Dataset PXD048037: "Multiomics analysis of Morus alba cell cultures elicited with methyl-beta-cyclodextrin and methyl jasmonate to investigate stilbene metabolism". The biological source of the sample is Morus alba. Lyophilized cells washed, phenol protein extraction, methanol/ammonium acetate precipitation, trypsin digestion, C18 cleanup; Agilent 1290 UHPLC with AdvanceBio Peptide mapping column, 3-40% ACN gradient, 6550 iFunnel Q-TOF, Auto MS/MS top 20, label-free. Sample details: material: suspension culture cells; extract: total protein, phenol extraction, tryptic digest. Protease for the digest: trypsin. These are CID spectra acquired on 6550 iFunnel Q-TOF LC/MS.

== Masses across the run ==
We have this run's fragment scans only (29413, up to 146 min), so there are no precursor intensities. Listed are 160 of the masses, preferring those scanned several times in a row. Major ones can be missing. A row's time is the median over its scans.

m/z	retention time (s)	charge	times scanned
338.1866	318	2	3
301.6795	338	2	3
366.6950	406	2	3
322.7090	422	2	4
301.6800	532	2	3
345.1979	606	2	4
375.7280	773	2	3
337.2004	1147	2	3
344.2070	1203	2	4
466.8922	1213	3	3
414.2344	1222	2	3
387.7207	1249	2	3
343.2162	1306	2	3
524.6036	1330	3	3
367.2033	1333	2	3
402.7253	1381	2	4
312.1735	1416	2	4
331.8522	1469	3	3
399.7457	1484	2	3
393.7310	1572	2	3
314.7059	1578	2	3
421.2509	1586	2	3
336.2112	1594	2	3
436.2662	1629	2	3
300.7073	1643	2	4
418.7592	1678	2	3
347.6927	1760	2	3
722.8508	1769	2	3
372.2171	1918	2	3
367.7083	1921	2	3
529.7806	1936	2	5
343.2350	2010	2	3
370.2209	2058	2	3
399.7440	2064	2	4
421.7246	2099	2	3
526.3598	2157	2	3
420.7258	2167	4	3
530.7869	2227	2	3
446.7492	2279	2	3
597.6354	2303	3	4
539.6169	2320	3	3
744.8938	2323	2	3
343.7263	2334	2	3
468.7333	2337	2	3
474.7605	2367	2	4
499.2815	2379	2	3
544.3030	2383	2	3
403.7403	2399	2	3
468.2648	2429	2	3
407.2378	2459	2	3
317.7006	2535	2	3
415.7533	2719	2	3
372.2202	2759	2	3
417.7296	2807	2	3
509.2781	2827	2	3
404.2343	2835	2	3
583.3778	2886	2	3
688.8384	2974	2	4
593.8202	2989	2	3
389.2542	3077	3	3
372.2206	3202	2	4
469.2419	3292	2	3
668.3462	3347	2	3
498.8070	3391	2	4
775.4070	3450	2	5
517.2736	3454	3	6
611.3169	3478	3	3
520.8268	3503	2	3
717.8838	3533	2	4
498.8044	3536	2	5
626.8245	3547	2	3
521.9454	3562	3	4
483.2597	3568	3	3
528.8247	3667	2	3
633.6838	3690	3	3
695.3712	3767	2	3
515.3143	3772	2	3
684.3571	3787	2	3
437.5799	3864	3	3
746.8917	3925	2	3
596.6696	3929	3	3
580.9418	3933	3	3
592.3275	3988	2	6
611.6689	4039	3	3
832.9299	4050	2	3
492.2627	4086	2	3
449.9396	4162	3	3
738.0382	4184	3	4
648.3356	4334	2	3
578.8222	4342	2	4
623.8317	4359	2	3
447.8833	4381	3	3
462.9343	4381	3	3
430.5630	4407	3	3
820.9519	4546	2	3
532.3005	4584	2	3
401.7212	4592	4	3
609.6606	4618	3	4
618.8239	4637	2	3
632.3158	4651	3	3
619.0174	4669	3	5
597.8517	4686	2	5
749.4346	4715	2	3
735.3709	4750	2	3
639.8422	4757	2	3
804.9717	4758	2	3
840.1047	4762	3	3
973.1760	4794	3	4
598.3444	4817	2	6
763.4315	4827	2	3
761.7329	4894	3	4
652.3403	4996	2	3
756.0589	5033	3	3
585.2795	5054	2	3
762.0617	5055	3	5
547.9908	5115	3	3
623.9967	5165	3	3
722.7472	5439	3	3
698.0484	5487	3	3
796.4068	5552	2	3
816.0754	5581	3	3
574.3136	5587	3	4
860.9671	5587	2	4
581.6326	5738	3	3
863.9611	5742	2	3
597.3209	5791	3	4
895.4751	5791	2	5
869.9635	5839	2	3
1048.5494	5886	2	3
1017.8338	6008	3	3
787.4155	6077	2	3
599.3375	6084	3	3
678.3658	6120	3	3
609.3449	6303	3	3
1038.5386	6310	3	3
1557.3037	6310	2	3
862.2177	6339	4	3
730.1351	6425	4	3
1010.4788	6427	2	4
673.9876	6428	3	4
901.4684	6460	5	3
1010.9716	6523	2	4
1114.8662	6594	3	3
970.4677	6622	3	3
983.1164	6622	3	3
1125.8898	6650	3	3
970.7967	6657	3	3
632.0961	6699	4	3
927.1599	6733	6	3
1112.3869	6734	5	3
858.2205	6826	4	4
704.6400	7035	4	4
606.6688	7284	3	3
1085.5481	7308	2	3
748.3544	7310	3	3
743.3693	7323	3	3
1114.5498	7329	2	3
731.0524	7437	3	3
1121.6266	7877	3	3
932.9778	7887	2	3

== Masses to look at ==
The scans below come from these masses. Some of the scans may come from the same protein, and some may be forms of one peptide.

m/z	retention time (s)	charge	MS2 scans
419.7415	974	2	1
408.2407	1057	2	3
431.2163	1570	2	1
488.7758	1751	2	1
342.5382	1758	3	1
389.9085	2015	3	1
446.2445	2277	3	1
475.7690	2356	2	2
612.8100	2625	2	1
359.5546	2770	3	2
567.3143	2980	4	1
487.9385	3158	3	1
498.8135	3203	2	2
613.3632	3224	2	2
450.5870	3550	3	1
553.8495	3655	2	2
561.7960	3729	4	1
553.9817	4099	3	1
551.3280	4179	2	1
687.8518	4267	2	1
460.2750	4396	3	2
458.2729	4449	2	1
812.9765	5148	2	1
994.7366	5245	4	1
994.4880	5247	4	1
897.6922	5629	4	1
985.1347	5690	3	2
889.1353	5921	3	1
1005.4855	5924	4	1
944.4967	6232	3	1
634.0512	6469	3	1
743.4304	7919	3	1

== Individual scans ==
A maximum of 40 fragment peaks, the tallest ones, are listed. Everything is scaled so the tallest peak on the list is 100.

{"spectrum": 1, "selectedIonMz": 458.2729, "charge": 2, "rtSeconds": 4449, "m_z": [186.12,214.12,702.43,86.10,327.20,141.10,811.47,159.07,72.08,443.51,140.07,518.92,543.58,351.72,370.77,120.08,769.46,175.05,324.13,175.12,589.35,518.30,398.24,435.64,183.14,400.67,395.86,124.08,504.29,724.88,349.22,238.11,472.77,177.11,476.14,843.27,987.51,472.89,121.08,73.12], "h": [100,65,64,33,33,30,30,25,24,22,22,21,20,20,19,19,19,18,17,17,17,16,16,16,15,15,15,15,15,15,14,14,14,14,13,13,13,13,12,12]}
Annotation:
| m/z | ion |
|---|---|
| 72.08 | V immonium |
| 86.10 | L/I immonium |
| 175.12 | y1 |
| 186.12 | a2 |
| 214.12 | b2 |
| 327.20 | b3 |
| 351.72 | y6 2+ |
| 398.24 | b4 |
| 518.30 | y4 |
| 589.35 | y5 |
| 702.43 | y6 |
Interpretation: NVLAMLVR
Confidence: 0.85

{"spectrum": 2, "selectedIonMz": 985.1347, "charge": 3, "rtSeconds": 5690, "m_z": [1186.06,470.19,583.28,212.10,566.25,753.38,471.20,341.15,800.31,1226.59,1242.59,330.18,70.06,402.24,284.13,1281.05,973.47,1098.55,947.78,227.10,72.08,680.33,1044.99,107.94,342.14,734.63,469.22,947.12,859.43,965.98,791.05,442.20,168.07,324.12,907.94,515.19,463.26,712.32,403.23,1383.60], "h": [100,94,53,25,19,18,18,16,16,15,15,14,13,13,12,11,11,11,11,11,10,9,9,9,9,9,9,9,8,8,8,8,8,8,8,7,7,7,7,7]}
Annotation:
| m/z | ion |
|---|---|
| 70.06 | P immonium |
| 72.08 | V immonium |
| 212.10 | b2 |
| 227.10 | int PE |
| 324.12 | b3-NH3 |
| 341.15 | b3 |
| 470.19 | b4 |
| 566.25 | b5-NH3 |
| 583.28 | b5 |
| 680.33 | b6 |
| 753.38 | y6 |
| 907.94 | y17 2+ |
| 947.12 | y26 3+ |
| 1186.06 | y22 2+ |
| 1226.59 | y11 |
| 1242.59 | y23 2+ |
Interpretation: NPEEIPWGESGADFVVESTGVFTDKDK
Confidence: 0.90

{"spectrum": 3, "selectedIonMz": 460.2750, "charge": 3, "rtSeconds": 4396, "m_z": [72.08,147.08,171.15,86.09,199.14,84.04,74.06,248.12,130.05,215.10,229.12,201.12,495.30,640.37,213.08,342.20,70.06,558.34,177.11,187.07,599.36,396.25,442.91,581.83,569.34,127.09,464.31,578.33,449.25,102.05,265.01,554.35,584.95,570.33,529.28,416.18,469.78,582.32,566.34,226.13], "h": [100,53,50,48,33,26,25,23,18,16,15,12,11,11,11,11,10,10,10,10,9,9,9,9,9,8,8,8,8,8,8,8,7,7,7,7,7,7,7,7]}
Annotation:
| m/z | ion |
|---|---|
| 72.08 | V immonium |
| 74.06 | T immonium |
| 84.04 | Q-NH3 immonium |
| 86.09 | L/I immonium |
| 130.05 | y1-NH3 |
| 147.08 | y1 |
| 171.15 | a2 |
| 199.14 | b2 |
| 215.10 | int VD |
| 229.12 | int DL |
| 248.12 | y2 |
| 342.20 | int DLI |
| 566.34 | b10 2+ |
| 581.83 | y10-H2O 2+ |
| 582.32 | y10-NH3 2+ |
| 640.37 | y11 2+ |
Interpretation: VVDLIVHIAK(+43.01)TQ
Confidence: 0.35

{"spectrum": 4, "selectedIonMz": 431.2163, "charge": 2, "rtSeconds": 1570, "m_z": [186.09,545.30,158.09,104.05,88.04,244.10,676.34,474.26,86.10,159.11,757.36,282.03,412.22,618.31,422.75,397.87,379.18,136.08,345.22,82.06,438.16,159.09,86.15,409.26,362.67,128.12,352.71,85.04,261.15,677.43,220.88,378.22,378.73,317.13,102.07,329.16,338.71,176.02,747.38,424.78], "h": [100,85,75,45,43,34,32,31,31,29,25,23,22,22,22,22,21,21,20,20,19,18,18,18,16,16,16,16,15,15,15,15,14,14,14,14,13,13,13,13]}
Annotation:
| m/z | ion |
|---|---|
| 86.10 | L/I immonium |
| 104.05 | M immonium |
| 158.09 | a2 |
| 186.09 | b2 |
| 317.13 | b3 |
| 345.22 | y3 |
| 474.26 | y4 |
| 545.30 | y5 |
| 676.34 | y6 |
| 747.38 | y7 |
Interpretation: NAMAELGR
Confidence: 0.99

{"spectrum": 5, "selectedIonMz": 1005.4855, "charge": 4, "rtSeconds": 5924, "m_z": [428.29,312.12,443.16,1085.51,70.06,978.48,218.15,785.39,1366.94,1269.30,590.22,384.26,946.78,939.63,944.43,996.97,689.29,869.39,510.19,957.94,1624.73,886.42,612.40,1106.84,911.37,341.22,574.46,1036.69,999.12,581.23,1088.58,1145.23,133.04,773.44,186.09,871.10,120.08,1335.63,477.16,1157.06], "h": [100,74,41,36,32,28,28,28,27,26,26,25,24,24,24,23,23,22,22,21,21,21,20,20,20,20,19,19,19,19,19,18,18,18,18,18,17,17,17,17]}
Annotation:
| m/z | ion |
|---|---|
| 70.06 | P immonium |
| 120.08 | F immonium |
| 218.15 | y2 |
| 312.12 | b3 |
| 428.29 | y4 |
| 443.16 | b4 |
| 590.22 | b5 |
| 612.40 | y6 |
| 689.29 | b6 |
| 1088.58 | y10 |
| 1157.06 | b20 2+ |
| 1335.63 | y12 |
Interpretation: (+27.99)-DAPMFVVGVNEH(+15.99)EYKPELNVVSNASC(+57.02)TTNC(+57.02)LAPLAK
Confidence: 0.20
Lower-ranked matches: (+27.99)-DAPMFVVGVNEHEYKP(+15.99)ELNVVSNASC(+57.02)TTNC(+57.02)LAPLAK (0.15)

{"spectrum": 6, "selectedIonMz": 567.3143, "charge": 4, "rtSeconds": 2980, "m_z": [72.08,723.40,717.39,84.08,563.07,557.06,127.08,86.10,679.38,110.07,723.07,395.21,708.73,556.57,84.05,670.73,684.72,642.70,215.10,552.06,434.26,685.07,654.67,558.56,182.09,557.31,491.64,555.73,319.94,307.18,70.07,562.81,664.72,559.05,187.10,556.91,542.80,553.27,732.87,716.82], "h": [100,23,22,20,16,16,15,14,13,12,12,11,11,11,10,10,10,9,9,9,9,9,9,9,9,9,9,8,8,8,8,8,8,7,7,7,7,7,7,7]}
Annotation: none
Interpretation: unidentified

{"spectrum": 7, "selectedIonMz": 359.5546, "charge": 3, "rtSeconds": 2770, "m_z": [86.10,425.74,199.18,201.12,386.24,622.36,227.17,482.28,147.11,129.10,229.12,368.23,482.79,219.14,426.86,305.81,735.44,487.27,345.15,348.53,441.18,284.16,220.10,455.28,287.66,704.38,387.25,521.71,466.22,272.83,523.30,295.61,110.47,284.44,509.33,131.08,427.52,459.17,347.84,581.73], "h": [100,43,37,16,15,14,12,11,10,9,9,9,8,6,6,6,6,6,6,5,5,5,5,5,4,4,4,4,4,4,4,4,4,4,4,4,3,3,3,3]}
Annotation:
| m/z | ion |
|---|---|
| 86.10 | L/I immonium |
| 129.10 | y1-H2O |
| 147.11 | y1 |
| 199.18 | a2 |
| 201.12 | y2-NH3 |
| 227.17 | b2 |
| 229.12 | int LD |
| 284.16 | y8 3+ |
| 368.23 | y7 2+ |
| 386.24 | y4 |
| 425.74 | y8 2+ |
| 455.28 | b4 |
| 482.28 | y9 2+ |
| 523.30 | y5 |
| 622.36 | y6 |
| 735.44 | y7 |
Interpretation: LLDIVHPAAK
Confidence: 0.99

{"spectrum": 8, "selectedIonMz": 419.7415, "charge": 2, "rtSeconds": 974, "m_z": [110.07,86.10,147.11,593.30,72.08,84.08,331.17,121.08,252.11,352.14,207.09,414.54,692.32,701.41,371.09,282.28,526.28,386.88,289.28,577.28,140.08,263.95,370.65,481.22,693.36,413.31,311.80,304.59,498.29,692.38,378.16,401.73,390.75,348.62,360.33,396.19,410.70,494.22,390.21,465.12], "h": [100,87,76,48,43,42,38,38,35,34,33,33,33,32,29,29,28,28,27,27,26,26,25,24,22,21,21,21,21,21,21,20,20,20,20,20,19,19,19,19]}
Annotation:
| m/z | ion |
|---|---|
| 72.08 | V immonium |
| 86.10 | L/I immonium |
| 110.07 | H immonium |
| 147.11 | y1 |
| 252.11 | b2 |
| 593.30 | b5 |
| 692.38 | b6 |
| 701.41 | y6 |
Interpretation: HNVELVK
Confidence: 0.85

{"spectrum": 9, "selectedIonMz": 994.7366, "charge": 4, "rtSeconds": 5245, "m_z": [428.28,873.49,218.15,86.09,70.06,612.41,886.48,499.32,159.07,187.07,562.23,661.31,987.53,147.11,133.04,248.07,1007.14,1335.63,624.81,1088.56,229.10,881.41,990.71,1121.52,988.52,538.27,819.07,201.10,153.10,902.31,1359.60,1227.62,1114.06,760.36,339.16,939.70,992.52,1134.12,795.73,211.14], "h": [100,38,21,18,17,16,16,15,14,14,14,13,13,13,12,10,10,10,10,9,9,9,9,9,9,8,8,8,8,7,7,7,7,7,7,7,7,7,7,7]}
Annotation:
| m/z | ion |
|---|---|
| 70.06 | P immonium |
| 86.09 | L/I immonium |
| 133.04 | C(cam) immonium |
| 159.07 | a2 |
| 187.07 | b2 |
| 201.10 | int PM-CO |
| 211.14 | int PL |
| 218.15 | y2 |
| 229.10 | int PM |
| 248.07 | int SC(+57.02) |
| 428.28 | y4 |
| 499.32 | y5 |
| 562.23 | b5 |
| 612.41 | y6 |
| 624.81 | y11 2+ |
| 661.31 | b6 |
| 760.36 | b7 |
| 819.07 | b22 3+ |
| 886.48 | y8 |
| 987.53 | y9 |
| 1088.56 | y10 |
| 1335.63 | y12 |
Interpretation: DAPMFVVGVNEHEYKPELNVVSNASC(+57.02)TTNC(+57.02)LAPLAK via the M+1 peak
Confidence: 0.75

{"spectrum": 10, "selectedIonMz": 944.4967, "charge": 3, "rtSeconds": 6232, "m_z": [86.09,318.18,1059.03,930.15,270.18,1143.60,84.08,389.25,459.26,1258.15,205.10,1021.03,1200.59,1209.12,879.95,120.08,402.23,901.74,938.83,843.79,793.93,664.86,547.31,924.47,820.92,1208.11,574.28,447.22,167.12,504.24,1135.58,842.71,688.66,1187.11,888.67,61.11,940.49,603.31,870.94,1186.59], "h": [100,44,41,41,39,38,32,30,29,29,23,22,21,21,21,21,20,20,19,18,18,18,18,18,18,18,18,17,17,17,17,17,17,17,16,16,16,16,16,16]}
Annotation: none
Interpretation: unidentified

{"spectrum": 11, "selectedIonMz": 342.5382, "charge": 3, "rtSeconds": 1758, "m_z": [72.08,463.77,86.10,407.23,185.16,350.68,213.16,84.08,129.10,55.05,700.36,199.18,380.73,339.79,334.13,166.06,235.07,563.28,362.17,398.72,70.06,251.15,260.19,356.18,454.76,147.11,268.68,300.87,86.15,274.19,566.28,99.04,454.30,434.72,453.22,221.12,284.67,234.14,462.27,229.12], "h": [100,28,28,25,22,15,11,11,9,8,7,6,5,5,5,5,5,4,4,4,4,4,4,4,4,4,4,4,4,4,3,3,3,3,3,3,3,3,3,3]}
Annotation:
| m/z | ion |
|---|---|
| 72.08 | V immonium |
| 84.08 | K-NH3 immonium |
| 86.10 | L/I immonium |
| 129.10 | y1-H2O |
| 185.16 | a2 |
| 213.16 | b2 |
| 251.15 | int IH |
| 350.68 | y6 2+ |
| 398.72 | y7-NH3 2+ |
| 407.23 | y7 2+ |
| 454.76 | y8-H2O 2+ |
| 463.77 | y8 2+ |
| 700.36 | y6 |
Interpretation: VLIHTDVTK
Confidence: 0.90

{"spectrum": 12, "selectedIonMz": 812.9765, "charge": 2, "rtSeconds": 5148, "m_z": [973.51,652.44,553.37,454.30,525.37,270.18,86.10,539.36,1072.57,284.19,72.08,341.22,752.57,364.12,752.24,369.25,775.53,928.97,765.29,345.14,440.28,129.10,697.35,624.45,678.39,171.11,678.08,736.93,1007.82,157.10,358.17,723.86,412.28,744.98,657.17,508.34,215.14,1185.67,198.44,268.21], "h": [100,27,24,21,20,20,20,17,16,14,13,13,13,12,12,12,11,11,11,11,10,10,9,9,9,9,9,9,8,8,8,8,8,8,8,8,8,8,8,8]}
Annotation:
| m/z | ion |
|---|---|
| 72.08 | V immonium |
| 86.10 | L/I immonium |
| 157.10 | b2 |
| 171.11 | int GL |
| 270.18 | b3 |
| 369.25 | b4 |
| 440.28 | b5 |
| 525.37 | a6 |
| 553.37 | b6 |
| 652.44 | b7 |
| 678.39 | y14 2+ |
| 973.51 | y10 |
| 1072.57 | y11 |
| 1185.67 | y12 |
Interpretation: VGLVALVPC(+57.02)AVGGTAIK
Confidence: 0.90

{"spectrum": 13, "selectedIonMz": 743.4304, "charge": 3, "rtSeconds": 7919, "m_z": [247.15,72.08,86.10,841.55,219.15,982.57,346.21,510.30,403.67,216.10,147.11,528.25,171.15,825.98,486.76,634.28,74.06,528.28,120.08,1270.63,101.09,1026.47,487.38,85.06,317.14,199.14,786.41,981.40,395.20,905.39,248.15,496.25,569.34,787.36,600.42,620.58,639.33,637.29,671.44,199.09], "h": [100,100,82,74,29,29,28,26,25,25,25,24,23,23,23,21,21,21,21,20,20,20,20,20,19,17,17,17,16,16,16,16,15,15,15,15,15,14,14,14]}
Annotation:
| m/z | ion |
|---|---|
| 72.08 | V immonium |
| 74.06 | y1 2+ |
| 86.10 | L/I immonium |
| 120.08 | F immonium |
| 147.11 | y1 |
| 171.15 | int VV-CO |
| 199.14 | int VV |
| 219.15 | a2 |
| 247.15 | b2 |
| 317.14 | int TGGT |
| 346.21 | b3 |
| 569.34 | y12-H2O 2+ |
| 600.42 | y5 |
| 671.44 | y6 |
| 825.98 | y17-H2O 2+ |
| 841.55 | y8 |
| 982.57 | y20-H2O 2+ |
| 1270.63 | b13-H2O |
Interpretation: VFVVDPMLATGGTVVAALNLIK
Confidence: 0.90

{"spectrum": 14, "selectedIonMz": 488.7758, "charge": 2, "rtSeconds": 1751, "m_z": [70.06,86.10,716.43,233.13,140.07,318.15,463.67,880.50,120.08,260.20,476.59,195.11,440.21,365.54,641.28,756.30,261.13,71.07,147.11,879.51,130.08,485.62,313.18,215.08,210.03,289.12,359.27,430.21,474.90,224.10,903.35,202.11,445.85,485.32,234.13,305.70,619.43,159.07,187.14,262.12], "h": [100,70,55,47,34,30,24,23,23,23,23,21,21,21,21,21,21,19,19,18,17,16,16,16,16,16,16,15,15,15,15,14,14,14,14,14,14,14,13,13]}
Annotation: none
Interpretation: not identified

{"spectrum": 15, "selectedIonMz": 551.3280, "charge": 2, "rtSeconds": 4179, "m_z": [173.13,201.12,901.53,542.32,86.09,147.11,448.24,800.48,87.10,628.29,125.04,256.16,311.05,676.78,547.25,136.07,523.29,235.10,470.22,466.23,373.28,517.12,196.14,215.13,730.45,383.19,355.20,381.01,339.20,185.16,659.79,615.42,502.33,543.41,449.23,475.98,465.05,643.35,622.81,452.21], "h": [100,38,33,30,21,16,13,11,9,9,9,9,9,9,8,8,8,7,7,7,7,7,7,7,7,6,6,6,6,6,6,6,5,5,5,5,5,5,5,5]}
Annotation:
| m/z | ion |
|---|---|
| 86.09 | L/I immonium |
| 147.11 | y1 |
| 173.13 | a2 |
| 201.12 | b2 |
| 215.13 | int LT |
| 355.20 | b4-H2O |
| 373.28 | y3 |
| 470.22 | b5-H2O |
| 542.32 | parent-H2O 2+ |
| 800.48 | y7 |
| 901.53 | y8 |
Interpretation: SLTADLQLIK
Confidence: 0.90

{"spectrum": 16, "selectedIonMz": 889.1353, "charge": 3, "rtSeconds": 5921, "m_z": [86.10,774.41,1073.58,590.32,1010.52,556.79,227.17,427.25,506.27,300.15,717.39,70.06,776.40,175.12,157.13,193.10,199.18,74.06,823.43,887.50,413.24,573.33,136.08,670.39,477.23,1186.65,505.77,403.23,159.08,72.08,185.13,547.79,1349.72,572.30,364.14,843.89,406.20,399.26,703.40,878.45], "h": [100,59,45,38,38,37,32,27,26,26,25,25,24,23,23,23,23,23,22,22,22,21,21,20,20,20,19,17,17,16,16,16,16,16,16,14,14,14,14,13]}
Annotation:
| m/z | ion |
|---|---|
| 70.06 | P immonium |
| 72.08 | V immonium |
| 74.06 | y1 2+ |
| 86.10 | L/I immonium |
| 136.08 | Y immonium |
| 157.13 | a2 |
| 185.13 | b2 |
| 300.15 | b3 |
| 413.24 | b4 |
| 505.77 | y10 2+ |
| 506.27 | y10 2+ iso1 |
| 573.33 | y6 |
| 670.39 | y7 |
| 1010.52 | y10 |
Interpretation: AIDLLYDAALVSSGYTPENPAQLGGK via the M+2 peak
Confidence: 0.85

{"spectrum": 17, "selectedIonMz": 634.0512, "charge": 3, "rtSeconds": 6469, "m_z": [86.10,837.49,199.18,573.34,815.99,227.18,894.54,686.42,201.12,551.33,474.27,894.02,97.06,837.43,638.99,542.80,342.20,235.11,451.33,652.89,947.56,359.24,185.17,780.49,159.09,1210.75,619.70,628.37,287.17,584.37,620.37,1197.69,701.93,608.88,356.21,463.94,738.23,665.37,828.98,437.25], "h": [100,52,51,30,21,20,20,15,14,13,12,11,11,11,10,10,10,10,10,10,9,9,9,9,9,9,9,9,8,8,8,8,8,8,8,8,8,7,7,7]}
Against scan 7, this peptide measures about 823.49 Da heavier. Recurring here: that scan's b2. Shifted by that mass, divided by the ion's charge: scan 7's y8 2+ to 837.49 (y15 2+ here), y9 2+ to 894.02 (y16 2+ here).
Annotation:
| m/z | ion |
|---|---|
| 86.10 | L/I immonium |
| 199.18 | a2 |
| 227.18 | b2 |
| 287.17 | y5 2+ |
| 342.20 | b3 |
| 359.24 | y3 |
| 474.27 | y4 |
| 551.33 | b10 2+ |
| 573.34 | y5 |
| 628.37 | parent-NH3 3+ |
| 686.42 | y6 |
| 828.98 | y15-NH3 2+ |
| 837.49 | y15 2+ |
| 894.02 | y16 2+ |
| 1197.69 | b11-NH3 |
Interpretation: LLDIVHPAAK(+43.01)ILVDIAR
Confidence: 0.80

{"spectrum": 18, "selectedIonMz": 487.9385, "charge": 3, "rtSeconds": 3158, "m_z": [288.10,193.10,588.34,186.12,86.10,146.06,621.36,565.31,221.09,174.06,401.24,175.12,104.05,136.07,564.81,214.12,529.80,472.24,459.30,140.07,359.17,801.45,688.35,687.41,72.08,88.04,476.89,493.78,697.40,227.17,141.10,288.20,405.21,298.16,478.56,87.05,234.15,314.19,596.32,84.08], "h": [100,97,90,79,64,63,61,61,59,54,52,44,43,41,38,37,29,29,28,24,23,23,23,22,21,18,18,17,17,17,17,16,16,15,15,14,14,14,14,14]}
Annotation:
| m/z | ion |
|---|---|
| 84.08 | K-NH3 immonium |
| 86.10 | L/I immonium |
| 136.07 | Y immonium |
| 193.10 | a2 |
| 221.09 | b2 |
| 234.15 | y2 |
| 405.21 | b4 |
| 493.78 | y9 2+ |
| 564.81 | y11 2+ |
| 621.36 | y12 2+ |
| 688.35 | y6 |
Interpretation: GYLAALGKPIDESK
Confidence: 0.90

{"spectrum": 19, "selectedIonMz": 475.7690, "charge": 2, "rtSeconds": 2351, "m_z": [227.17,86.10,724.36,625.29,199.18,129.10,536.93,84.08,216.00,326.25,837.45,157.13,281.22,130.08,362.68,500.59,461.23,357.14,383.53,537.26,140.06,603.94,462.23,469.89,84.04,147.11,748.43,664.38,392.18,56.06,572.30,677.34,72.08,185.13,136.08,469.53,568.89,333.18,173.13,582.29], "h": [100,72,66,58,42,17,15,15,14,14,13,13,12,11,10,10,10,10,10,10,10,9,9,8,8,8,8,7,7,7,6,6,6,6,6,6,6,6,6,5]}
Annotation:
| m/z | ion |
|---|---|
| 72.08 | V immonium |
| 84.04 | E-H2O immonium |
| 86.10 | L/I immonium |
| 136.08 | Y immonium |
| 199.18 | a2 |
| 227.17 | b2 |
| 326.25 | b3 |
| 333.18 | y3 |
| 362.68 | y6 2+ |
| 392.18 | int VYE |
| 462.23 | y4 |
| 625.29 | y5 |
| 724.36 | y6 |
| 837.45 | y7 |
Interpretation: ILVYEASR
Confidence: 0.98

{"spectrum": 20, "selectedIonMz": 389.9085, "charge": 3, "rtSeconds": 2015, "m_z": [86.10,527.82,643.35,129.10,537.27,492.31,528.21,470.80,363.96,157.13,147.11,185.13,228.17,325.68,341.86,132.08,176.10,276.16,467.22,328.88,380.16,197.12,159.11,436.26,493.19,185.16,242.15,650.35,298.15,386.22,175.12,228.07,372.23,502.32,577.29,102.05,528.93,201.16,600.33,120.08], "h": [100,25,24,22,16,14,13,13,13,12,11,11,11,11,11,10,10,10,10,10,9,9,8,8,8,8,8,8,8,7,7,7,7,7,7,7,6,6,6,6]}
Annotation:
| m/z | ion |
|---|---|
| 86.10 | L/I immonium |
| 102.05 | E immonium |
| 175.12 | y1 |
| 185.13 | b2 |
| 386.22 | y6 2+ |
| 492.31 | y8 2+ |
| 527.82 | y9 2+ |
| 643.35 | y5 |
Interpretation: IALVKPEK(+43.01)AR
Confidence: 0.80

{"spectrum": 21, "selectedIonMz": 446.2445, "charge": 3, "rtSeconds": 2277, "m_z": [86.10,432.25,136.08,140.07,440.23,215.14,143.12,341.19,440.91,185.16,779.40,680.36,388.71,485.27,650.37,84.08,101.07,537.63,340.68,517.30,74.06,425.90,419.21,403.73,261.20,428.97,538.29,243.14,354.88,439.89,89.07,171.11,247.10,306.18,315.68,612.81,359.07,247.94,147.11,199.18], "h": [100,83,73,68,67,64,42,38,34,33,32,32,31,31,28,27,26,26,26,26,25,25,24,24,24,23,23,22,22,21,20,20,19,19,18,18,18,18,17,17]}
Annotation:
| m/z | ion |
|---|---|
| 74.06 | y1 2+ |
| 84.08 | K-NH3 immonium |
| 86.10 | L/I immonium |
| 101.07 | Q immonium |
| 136.08 | Y immonium |
| 147.11 | y1 |
| 215.14 | a2 |
| 243.14 | b2 |
| 340.68 | y5 2+ |
| 440.23 | parent-H2O 3+ |
| 485.27 | b4 |
| 517.30 | y4 |
| 538.29 | b5-H2O |
| 680.36 | y5 |
Interpretation: LEK(+43.01)AATYEQIK
Confidence: 0.80
Lower-ranked matches: (+43.01)-LEKAATYEQIK (0.05)

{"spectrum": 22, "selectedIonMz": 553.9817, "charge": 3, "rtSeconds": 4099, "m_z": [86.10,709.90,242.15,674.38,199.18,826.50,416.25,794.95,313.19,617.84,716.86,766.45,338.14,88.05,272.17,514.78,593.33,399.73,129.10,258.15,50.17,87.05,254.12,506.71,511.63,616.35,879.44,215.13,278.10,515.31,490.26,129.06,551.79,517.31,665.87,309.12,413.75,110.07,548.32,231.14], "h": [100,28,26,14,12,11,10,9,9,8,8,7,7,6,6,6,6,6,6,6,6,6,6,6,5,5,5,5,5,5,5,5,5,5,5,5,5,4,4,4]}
Annotation:
| m/z | ion |
|---|---|
| 86.10 | L/I immonium |
| 110.07 | H immonium |
| 129.06 | b2 |
| 129.10 | y1-H2O |
| 242.15 | b3 |
| 313.19 | b4 |
| 338.14 | int AEH |
| 413.75 | y8 2+ |
| 416.25 | y4 |
| 548.32 | parent-NH3 3+ |
| 617.84 | y12 2+ |
| 665.87 | y13-NH3 2+ |
| 674.38 | y13 2+ |
| 709.90 | y14 2+ |
| 766.45 | y15 2+ |
| 794.95 | y16 2+ |
| 826.50 | y8 |
Interpretation: AGLALAEHAPSILPATK
Confidence: 0.90

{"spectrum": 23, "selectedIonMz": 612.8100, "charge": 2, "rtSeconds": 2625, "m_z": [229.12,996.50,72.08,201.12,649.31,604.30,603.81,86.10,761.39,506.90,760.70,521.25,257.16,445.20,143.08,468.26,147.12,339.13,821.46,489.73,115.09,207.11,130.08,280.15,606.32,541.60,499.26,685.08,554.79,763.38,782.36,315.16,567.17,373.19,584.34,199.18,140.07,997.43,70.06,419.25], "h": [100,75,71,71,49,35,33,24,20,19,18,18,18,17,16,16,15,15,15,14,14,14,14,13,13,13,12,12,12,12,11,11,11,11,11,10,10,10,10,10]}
Annotation:
| m/z | ion |
|---|---|
| 72.08 | V immonium |
| 86.10 | L/I immonium |
| 147.12 | y1 |
| 201.12 | a2 |
| 229.12 | b2 |
| 373.19 | y7-NH3 2+ |
| 445.20 | b4-H2O |
| 521.25 | y5 |
| 603.81 | parent-H2O 2+ |
| 604.30 | parent-NH3 2+ |
| 649.31 | y6 |
| 996.50 | y9 |
Interpretation: VESFIQDATSK
Confidence: 0.90

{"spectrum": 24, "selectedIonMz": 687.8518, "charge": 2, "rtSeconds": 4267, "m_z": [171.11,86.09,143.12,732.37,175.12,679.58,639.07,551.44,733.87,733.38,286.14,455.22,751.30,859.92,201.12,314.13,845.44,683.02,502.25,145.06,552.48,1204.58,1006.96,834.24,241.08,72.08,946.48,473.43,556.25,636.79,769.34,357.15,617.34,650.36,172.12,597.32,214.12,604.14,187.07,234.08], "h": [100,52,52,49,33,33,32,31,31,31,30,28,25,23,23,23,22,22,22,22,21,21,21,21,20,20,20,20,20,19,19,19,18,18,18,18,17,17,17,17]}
Annotation: none
Interpretation: no reliable match

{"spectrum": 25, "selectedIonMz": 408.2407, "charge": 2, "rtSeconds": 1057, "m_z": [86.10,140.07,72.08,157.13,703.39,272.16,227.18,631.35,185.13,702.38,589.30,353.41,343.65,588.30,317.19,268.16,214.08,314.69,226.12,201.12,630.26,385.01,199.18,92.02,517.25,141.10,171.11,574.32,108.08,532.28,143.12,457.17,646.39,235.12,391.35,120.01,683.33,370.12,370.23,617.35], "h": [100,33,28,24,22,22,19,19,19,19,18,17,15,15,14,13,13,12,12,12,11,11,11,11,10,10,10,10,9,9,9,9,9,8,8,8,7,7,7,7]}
Annotation:
| m/z | ion |
|---|---|
| 72.08 | V immonium |
| 86.10 | L/I immonium |
| 157.13 | a2 |
| 185.13 | b2 |
| 317.19 | y3 |
| 532.28 | y5 |
| 631.35 | y6 |
| 702.38 | y7 |
Interpretation: IAVNTAAR
Confidence: 0.95

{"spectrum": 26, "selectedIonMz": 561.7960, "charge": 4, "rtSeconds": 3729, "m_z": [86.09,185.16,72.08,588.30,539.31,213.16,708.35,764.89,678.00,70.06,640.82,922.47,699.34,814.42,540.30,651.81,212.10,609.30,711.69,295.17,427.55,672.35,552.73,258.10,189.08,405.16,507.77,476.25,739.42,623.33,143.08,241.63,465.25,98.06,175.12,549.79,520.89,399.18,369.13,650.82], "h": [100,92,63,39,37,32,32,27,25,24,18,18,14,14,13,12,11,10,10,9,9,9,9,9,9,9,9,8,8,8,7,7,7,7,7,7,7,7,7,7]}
Annotation: none
Interpretation: unidentified

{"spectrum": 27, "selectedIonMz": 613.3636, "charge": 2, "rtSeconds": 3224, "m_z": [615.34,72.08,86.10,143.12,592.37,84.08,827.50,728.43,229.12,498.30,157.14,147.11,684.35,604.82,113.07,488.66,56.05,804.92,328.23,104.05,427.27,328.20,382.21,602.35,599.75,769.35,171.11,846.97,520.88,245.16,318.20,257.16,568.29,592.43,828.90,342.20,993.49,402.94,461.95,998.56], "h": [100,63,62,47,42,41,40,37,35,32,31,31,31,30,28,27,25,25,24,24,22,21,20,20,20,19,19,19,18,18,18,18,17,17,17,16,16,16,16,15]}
Annotation:
| m/z | ion |
|---|---|
| 72.08 | V immonium |
| 86.10 | L/I immonium |
| 143.12 | a2 |
| 147.11 | y1 |
| 171.11 | b2 |
| 328.20 | int VGK(+43.01) |
| 382.21 | b4-NH3 |
| 498.30 | b5 |
| 615.34 | y6 |
| 728.43 | y7 |
| 827.50 | y8 |
Interpretation: AVGK(+43.01)VLPSLNGK
Confidence: 0.40

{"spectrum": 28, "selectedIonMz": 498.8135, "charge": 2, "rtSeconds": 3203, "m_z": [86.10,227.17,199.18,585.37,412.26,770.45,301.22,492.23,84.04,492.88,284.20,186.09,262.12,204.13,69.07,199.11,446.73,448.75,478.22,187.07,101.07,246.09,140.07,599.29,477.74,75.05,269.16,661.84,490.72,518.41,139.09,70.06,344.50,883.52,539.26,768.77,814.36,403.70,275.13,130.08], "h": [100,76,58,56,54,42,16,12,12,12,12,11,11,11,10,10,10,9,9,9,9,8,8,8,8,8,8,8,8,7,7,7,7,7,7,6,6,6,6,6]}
Annotation:
| m/z | ion |
|---|---|
| 84.04 | Q-NH3 immonium |
| 86.10 | L/I immonium |
| 101.07 | Q immonium |
| 186.09 | int GQ |
| 199.18 | a2 |
| 227.17 | b2 |
| 284.20 | b3 |
| 412.26 | b4 |
| 585.37 | y5 |
| 770.45 | y7 |
| 883.52 | y8 |
Interpretation: ILGQPSLIR
Confidence: 0.95

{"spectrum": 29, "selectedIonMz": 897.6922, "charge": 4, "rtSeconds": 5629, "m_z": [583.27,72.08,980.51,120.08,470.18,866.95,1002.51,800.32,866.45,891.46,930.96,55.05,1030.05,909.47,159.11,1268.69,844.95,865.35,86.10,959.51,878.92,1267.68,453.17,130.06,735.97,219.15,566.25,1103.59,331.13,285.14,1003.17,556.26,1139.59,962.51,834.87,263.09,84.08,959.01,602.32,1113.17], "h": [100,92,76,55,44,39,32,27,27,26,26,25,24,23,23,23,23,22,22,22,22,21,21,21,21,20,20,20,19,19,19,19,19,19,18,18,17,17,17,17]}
Annotation:
| m/z | ion |
|---|---|
| 72.08 | V immonium |
| 86.10 | L/I immonium |
| 120.08 | F immonium |
| 331.13 | int GESG |
| 470.18 | b4 |
| 566.25 | b5-NH3 |
| 583.27 | b5 |
| 866.45 | y16 2+ |
| 930.96 | y17 2+ |
| 980.51 | y18 2+ |
| 1002.51 | y28 3+ |
| 1030.05 | y19 2+ |
| 1103.59 | y20 2+ |
Interpretation: NPEEIPWGESGADFVVESTGVFTDKDK(+43.01)AAAHLK
Confidence: 0.15
Lower-ranked matches: NPEEIPWGESGADFVVESTGVFTDK(+43.01)DKAAAHLK (0.10); NPEEIPWGESGADFVVESTGVFTDKDKAAAHLK(+43.01) (0.10)

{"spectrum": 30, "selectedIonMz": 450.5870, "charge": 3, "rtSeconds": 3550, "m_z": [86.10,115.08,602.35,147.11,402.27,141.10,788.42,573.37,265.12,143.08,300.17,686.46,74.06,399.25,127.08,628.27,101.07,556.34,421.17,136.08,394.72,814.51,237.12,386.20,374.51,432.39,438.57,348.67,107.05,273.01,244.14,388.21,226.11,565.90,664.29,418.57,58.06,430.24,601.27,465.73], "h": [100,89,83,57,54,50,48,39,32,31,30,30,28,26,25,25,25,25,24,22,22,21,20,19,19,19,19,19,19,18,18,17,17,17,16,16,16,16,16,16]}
Annotation:
| m/z | ion |
|---|---|
| 74.06 | T immonium |
| 86.10 | L/I immonium |
| 101.07 | Q immonium |
| 115.08 | a2 |
| 136.08 | Y immonium |
| 143.08 | b2 |
| 147.11 | y1 |
| 237.12 | int TY-CO |
| 265.12 | int TY |
| 399.25 | y7-NH3 2+ |
| 402.27 | y4 |
| 421.17 | int YEQ |
| 465.73 | b8-H2O 2+ |
| 556.34 | y5-NH3 |
| 573.37 | y5 |
| 664.29 | b6 |
| 686.46 | y6 |
| 814.51 | y7 |
Interpretation: AATYEQIK(+43.01)AAIK
Confidence: 0.90

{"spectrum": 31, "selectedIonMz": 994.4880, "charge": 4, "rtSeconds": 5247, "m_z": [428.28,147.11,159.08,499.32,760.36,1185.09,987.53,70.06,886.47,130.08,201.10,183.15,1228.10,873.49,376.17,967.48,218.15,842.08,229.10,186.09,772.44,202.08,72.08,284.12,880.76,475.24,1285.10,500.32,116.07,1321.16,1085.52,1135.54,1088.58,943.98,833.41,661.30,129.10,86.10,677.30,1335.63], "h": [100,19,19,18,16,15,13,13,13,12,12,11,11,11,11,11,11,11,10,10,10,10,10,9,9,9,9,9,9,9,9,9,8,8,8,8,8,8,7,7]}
Annotation:
| m/z | ion |
|---|---|
| 70.06 | P immonium |
| 72.08 | V immonium |
| 86.10 | L/I immonium |
| 129.10 | y1-H2O |
| 130.08 | y1-NH3 |
| 147.11 | y1 |
| 159.08 | a2 |
| 186.09 | int NA |
| 201.10 | int PM-CO |
| 202.08 | int SN |
| 218.15 | y2 |
| 229.10 | int PM |
| 284.12 | b3 |
| 376.17 | int PMF |
| 428.28 | y4 |
| 499.32 | y5 |
| 661.30 | b6 |
| 760.36 | b7 |
| 772.44 | y7 |
| 880.76 | b24 3+ |
| 886.47 | y8 |
| 987.53 | y9 |
| 1085.52 | b19 2+ |
| 1088.58 | y10 |
| 1185.09 | y22-H2O 2+ |
| 1228.10 | b22 2+ |
| 1285.10 | b23 2+ |
| 1335.63 | y12 |
Interpretation: DAPMFVVGVNEHEYKPELNVVSNASC(+57.02)TTNC(+57.02)LAPLAK
Confidence: 0.90

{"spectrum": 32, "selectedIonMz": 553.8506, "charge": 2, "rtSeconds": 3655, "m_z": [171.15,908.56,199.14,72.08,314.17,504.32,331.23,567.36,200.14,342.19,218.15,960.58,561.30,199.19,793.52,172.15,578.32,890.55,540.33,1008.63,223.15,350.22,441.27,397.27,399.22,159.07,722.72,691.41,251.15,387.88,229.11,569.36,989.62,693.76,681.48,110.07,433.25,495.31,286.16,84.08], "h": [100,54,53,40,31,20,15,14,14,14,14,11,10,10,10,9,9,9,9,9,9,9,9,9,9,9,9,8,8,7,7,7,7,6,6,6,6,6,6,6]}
Annotation:
| m/z | ion |
|---|---|
| 72.08 | V immonium |
| 84.08 | K-NH3 immonium |
| 110.07 | H immonium |
| 171.15 | a2 |
| 199.14 | b2 |
| 200.14 | y2-H2O |
| 218.15 | y2 |
| 229.11 | int DL |
| 314.17 | b3 |
| 331.23 | y3 |
| 350.22 | int IVH |
| 397.27 | y7 2+ |
| 495.31 | y9-H2O 2+ |
| 504.32 | y9 2+ |
| 540.33 | b5 |
| 567.36 | y5 |
| 793.52 | y7 |
| 890.55 | y8-H2O |
| 908.56 | y8 |
| 960.58 | b9 |
| 989.62 | y9-H2O |
Interpretation: VVDLIVHIAK
Confidence: 0.99

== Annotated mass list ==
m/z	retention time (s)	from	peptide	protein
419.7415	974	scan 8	HNVELVK	ATPase family AAA domain-containing protein 3 (W9RLP8)
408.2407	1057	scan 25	IAVNTAAR	ACT domain-containing protein (W9S3U2)
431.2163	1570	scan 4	NAMAELGR	uracil phosphoribosyltransferase (W9QG49)
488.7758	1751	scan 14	unknown	-
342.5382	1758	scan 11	VLIHTDVTK	Guanosine nucleotide diphosphate dissociation inhibitor (W9RN40)
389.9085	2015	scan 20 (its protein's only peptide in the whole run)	IALVKPEK(+43.01)AR (uncertain)	Programmed cell death protein 5 (W9RM62), if the peptide is right (rests on one peptide)
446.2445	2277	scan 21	LEK(+43.01)AATYEQIK (site uncertain)	Glyceraldehyde-3-phosphate dehydrogenase (W9SF99)
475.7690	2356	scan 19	ILVYEASR	uracil phosphoribosyltransferase (W9QG49)
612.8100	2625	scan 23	VESFIQDATSK	Succinate-semialdehyde dehydrogenase, mitochondrial (W9QR14)
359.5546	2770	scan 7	LLDIVHPAAK	T-complex protein 1 subunit eta (W9S7B2)
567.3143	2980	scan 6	unknown	-
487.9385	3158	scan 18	GYLAALGKPIDESK	Subtilisin-like protease (W9SXT6)
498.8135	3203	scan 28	ILGQPSLIR	ATPase family AAA domain-containing protein 3 (W9RLP8)
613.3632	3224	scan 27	AVGK(+43.01)VLPSLNGK (only a guess)	Glyceraldehyde-3-phosphate dehydrogenase (W9SF99), if the peptide is right
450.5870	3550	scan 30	AATYEQIK(+43.01)AAIK	Glyceraldehyde-3-phosphate dehydrogenase (W9SF99)
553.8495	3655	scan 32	VVDLIVHIAK	Glyceraldehyde-3-phosphate dehydrogenase (W9SF99)
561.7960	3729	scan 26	unknown	-
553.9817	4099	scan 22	AGLALAEHAPSILPATK	uracil phosphoribosyltransferase (W9QG49)
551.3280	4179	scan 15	SLTADLQLIK	Maltase (W9RFL8)
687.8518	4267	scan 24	unknown	-
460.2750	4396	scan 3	VVDLIVHIAK(+43.01)TQ (only a guess)	Glyceraldehyde-3-phosphate dehydrogenase (W9SF99), if the peptide is right
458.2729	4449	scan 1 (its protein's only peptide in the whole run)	NVLAMLVR	PMK (rests on one peptide)
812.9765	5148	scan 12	VGLVALVPC(+57.02)AVGGTAIK	Sialate O-acetylesterase domain-containing protein (W9S657)
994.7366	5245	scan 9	DAPMFVVGVNEHEYKPELNVVSNASC(+57.02)TTNC(+57.02)LAPLAK via the M+1 peak (uncertain)	Glyceraldehyde-3-phosphate dehydrogenase (W9SF99), if the peptide is right
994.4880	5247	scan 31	DAPMFVVGVNEHEYKPELNVVSNASC(+57.02)TTNC(+57.02)LAPLAK	Glyceraldehyde-3-phosphate dehydrogenase (W9SF99)
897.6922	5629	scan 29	NPEEIPWGESGADFVVESTGVFTDKDK(+43.01)AAAHLK (only a guess)	Glyceraldehyde-3-phosphate dehydrogenase (W9SF99), if the peptide is right
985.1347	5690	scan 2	NPEEIPWGESGADFVVESTGVFTDKDK	Glyceraldehyde-3-phosphate dehydrogenase (W9SF99)
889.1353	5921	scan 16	AIDLLYDAALVSSGYTPENPAQLGGK via the M+2 peak	Heat shock protein 90 (W9SBQ7)
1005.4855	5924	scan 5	(+27.99)-DAPMFVVGVNEH(+15.99)EYKPELNVVSNASC(+57.02)TTNC(+57.02)LAPLAK (only a guess)	Glyceraldehyde-3-phosphate dehydrogenase (W9SF99), if the peptide is right
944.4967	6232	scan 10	unknown	-
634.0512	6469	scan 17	LLDIVHPAAK(+43.01)ILVDIAR (uncertain)	T-complex protein 1 subunit eta (W9S7B2), if the peptide is right
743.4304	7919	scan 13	VFVVDPMLATGGTVVAALNLIK	uracil phosphoribosyltransferase (W9QG49)

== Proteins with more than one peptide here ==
- Scans 2, 21, 30, 31 and 32: 5 peptides of Glyceraldehyde-3-phosphate dehydrogenase (L484_006912, W9SF99, Morus notabilis). These scans cover residues 95-121, 141-176, 263-277 and 338-347 of its 349 residues. Scans 3, 5, 9, 27 and 29 may belong here too.
- Scans 4, 13, 19 and 22: 4 peptides of uracil phosphoribosyltransferase (L484_016969, W9QG49, Morus notabilis). These scans cover residues 110-125, 161-177 and 209-230 of its 292 residues.
- Scans 8 and 28: 2 peptides of ATPase family AAA domain-containing protein 3 (L484_014591, W9RLP8, Morus notabilis). These scans cover residues 175-181 and 313-321 of its 634 residues.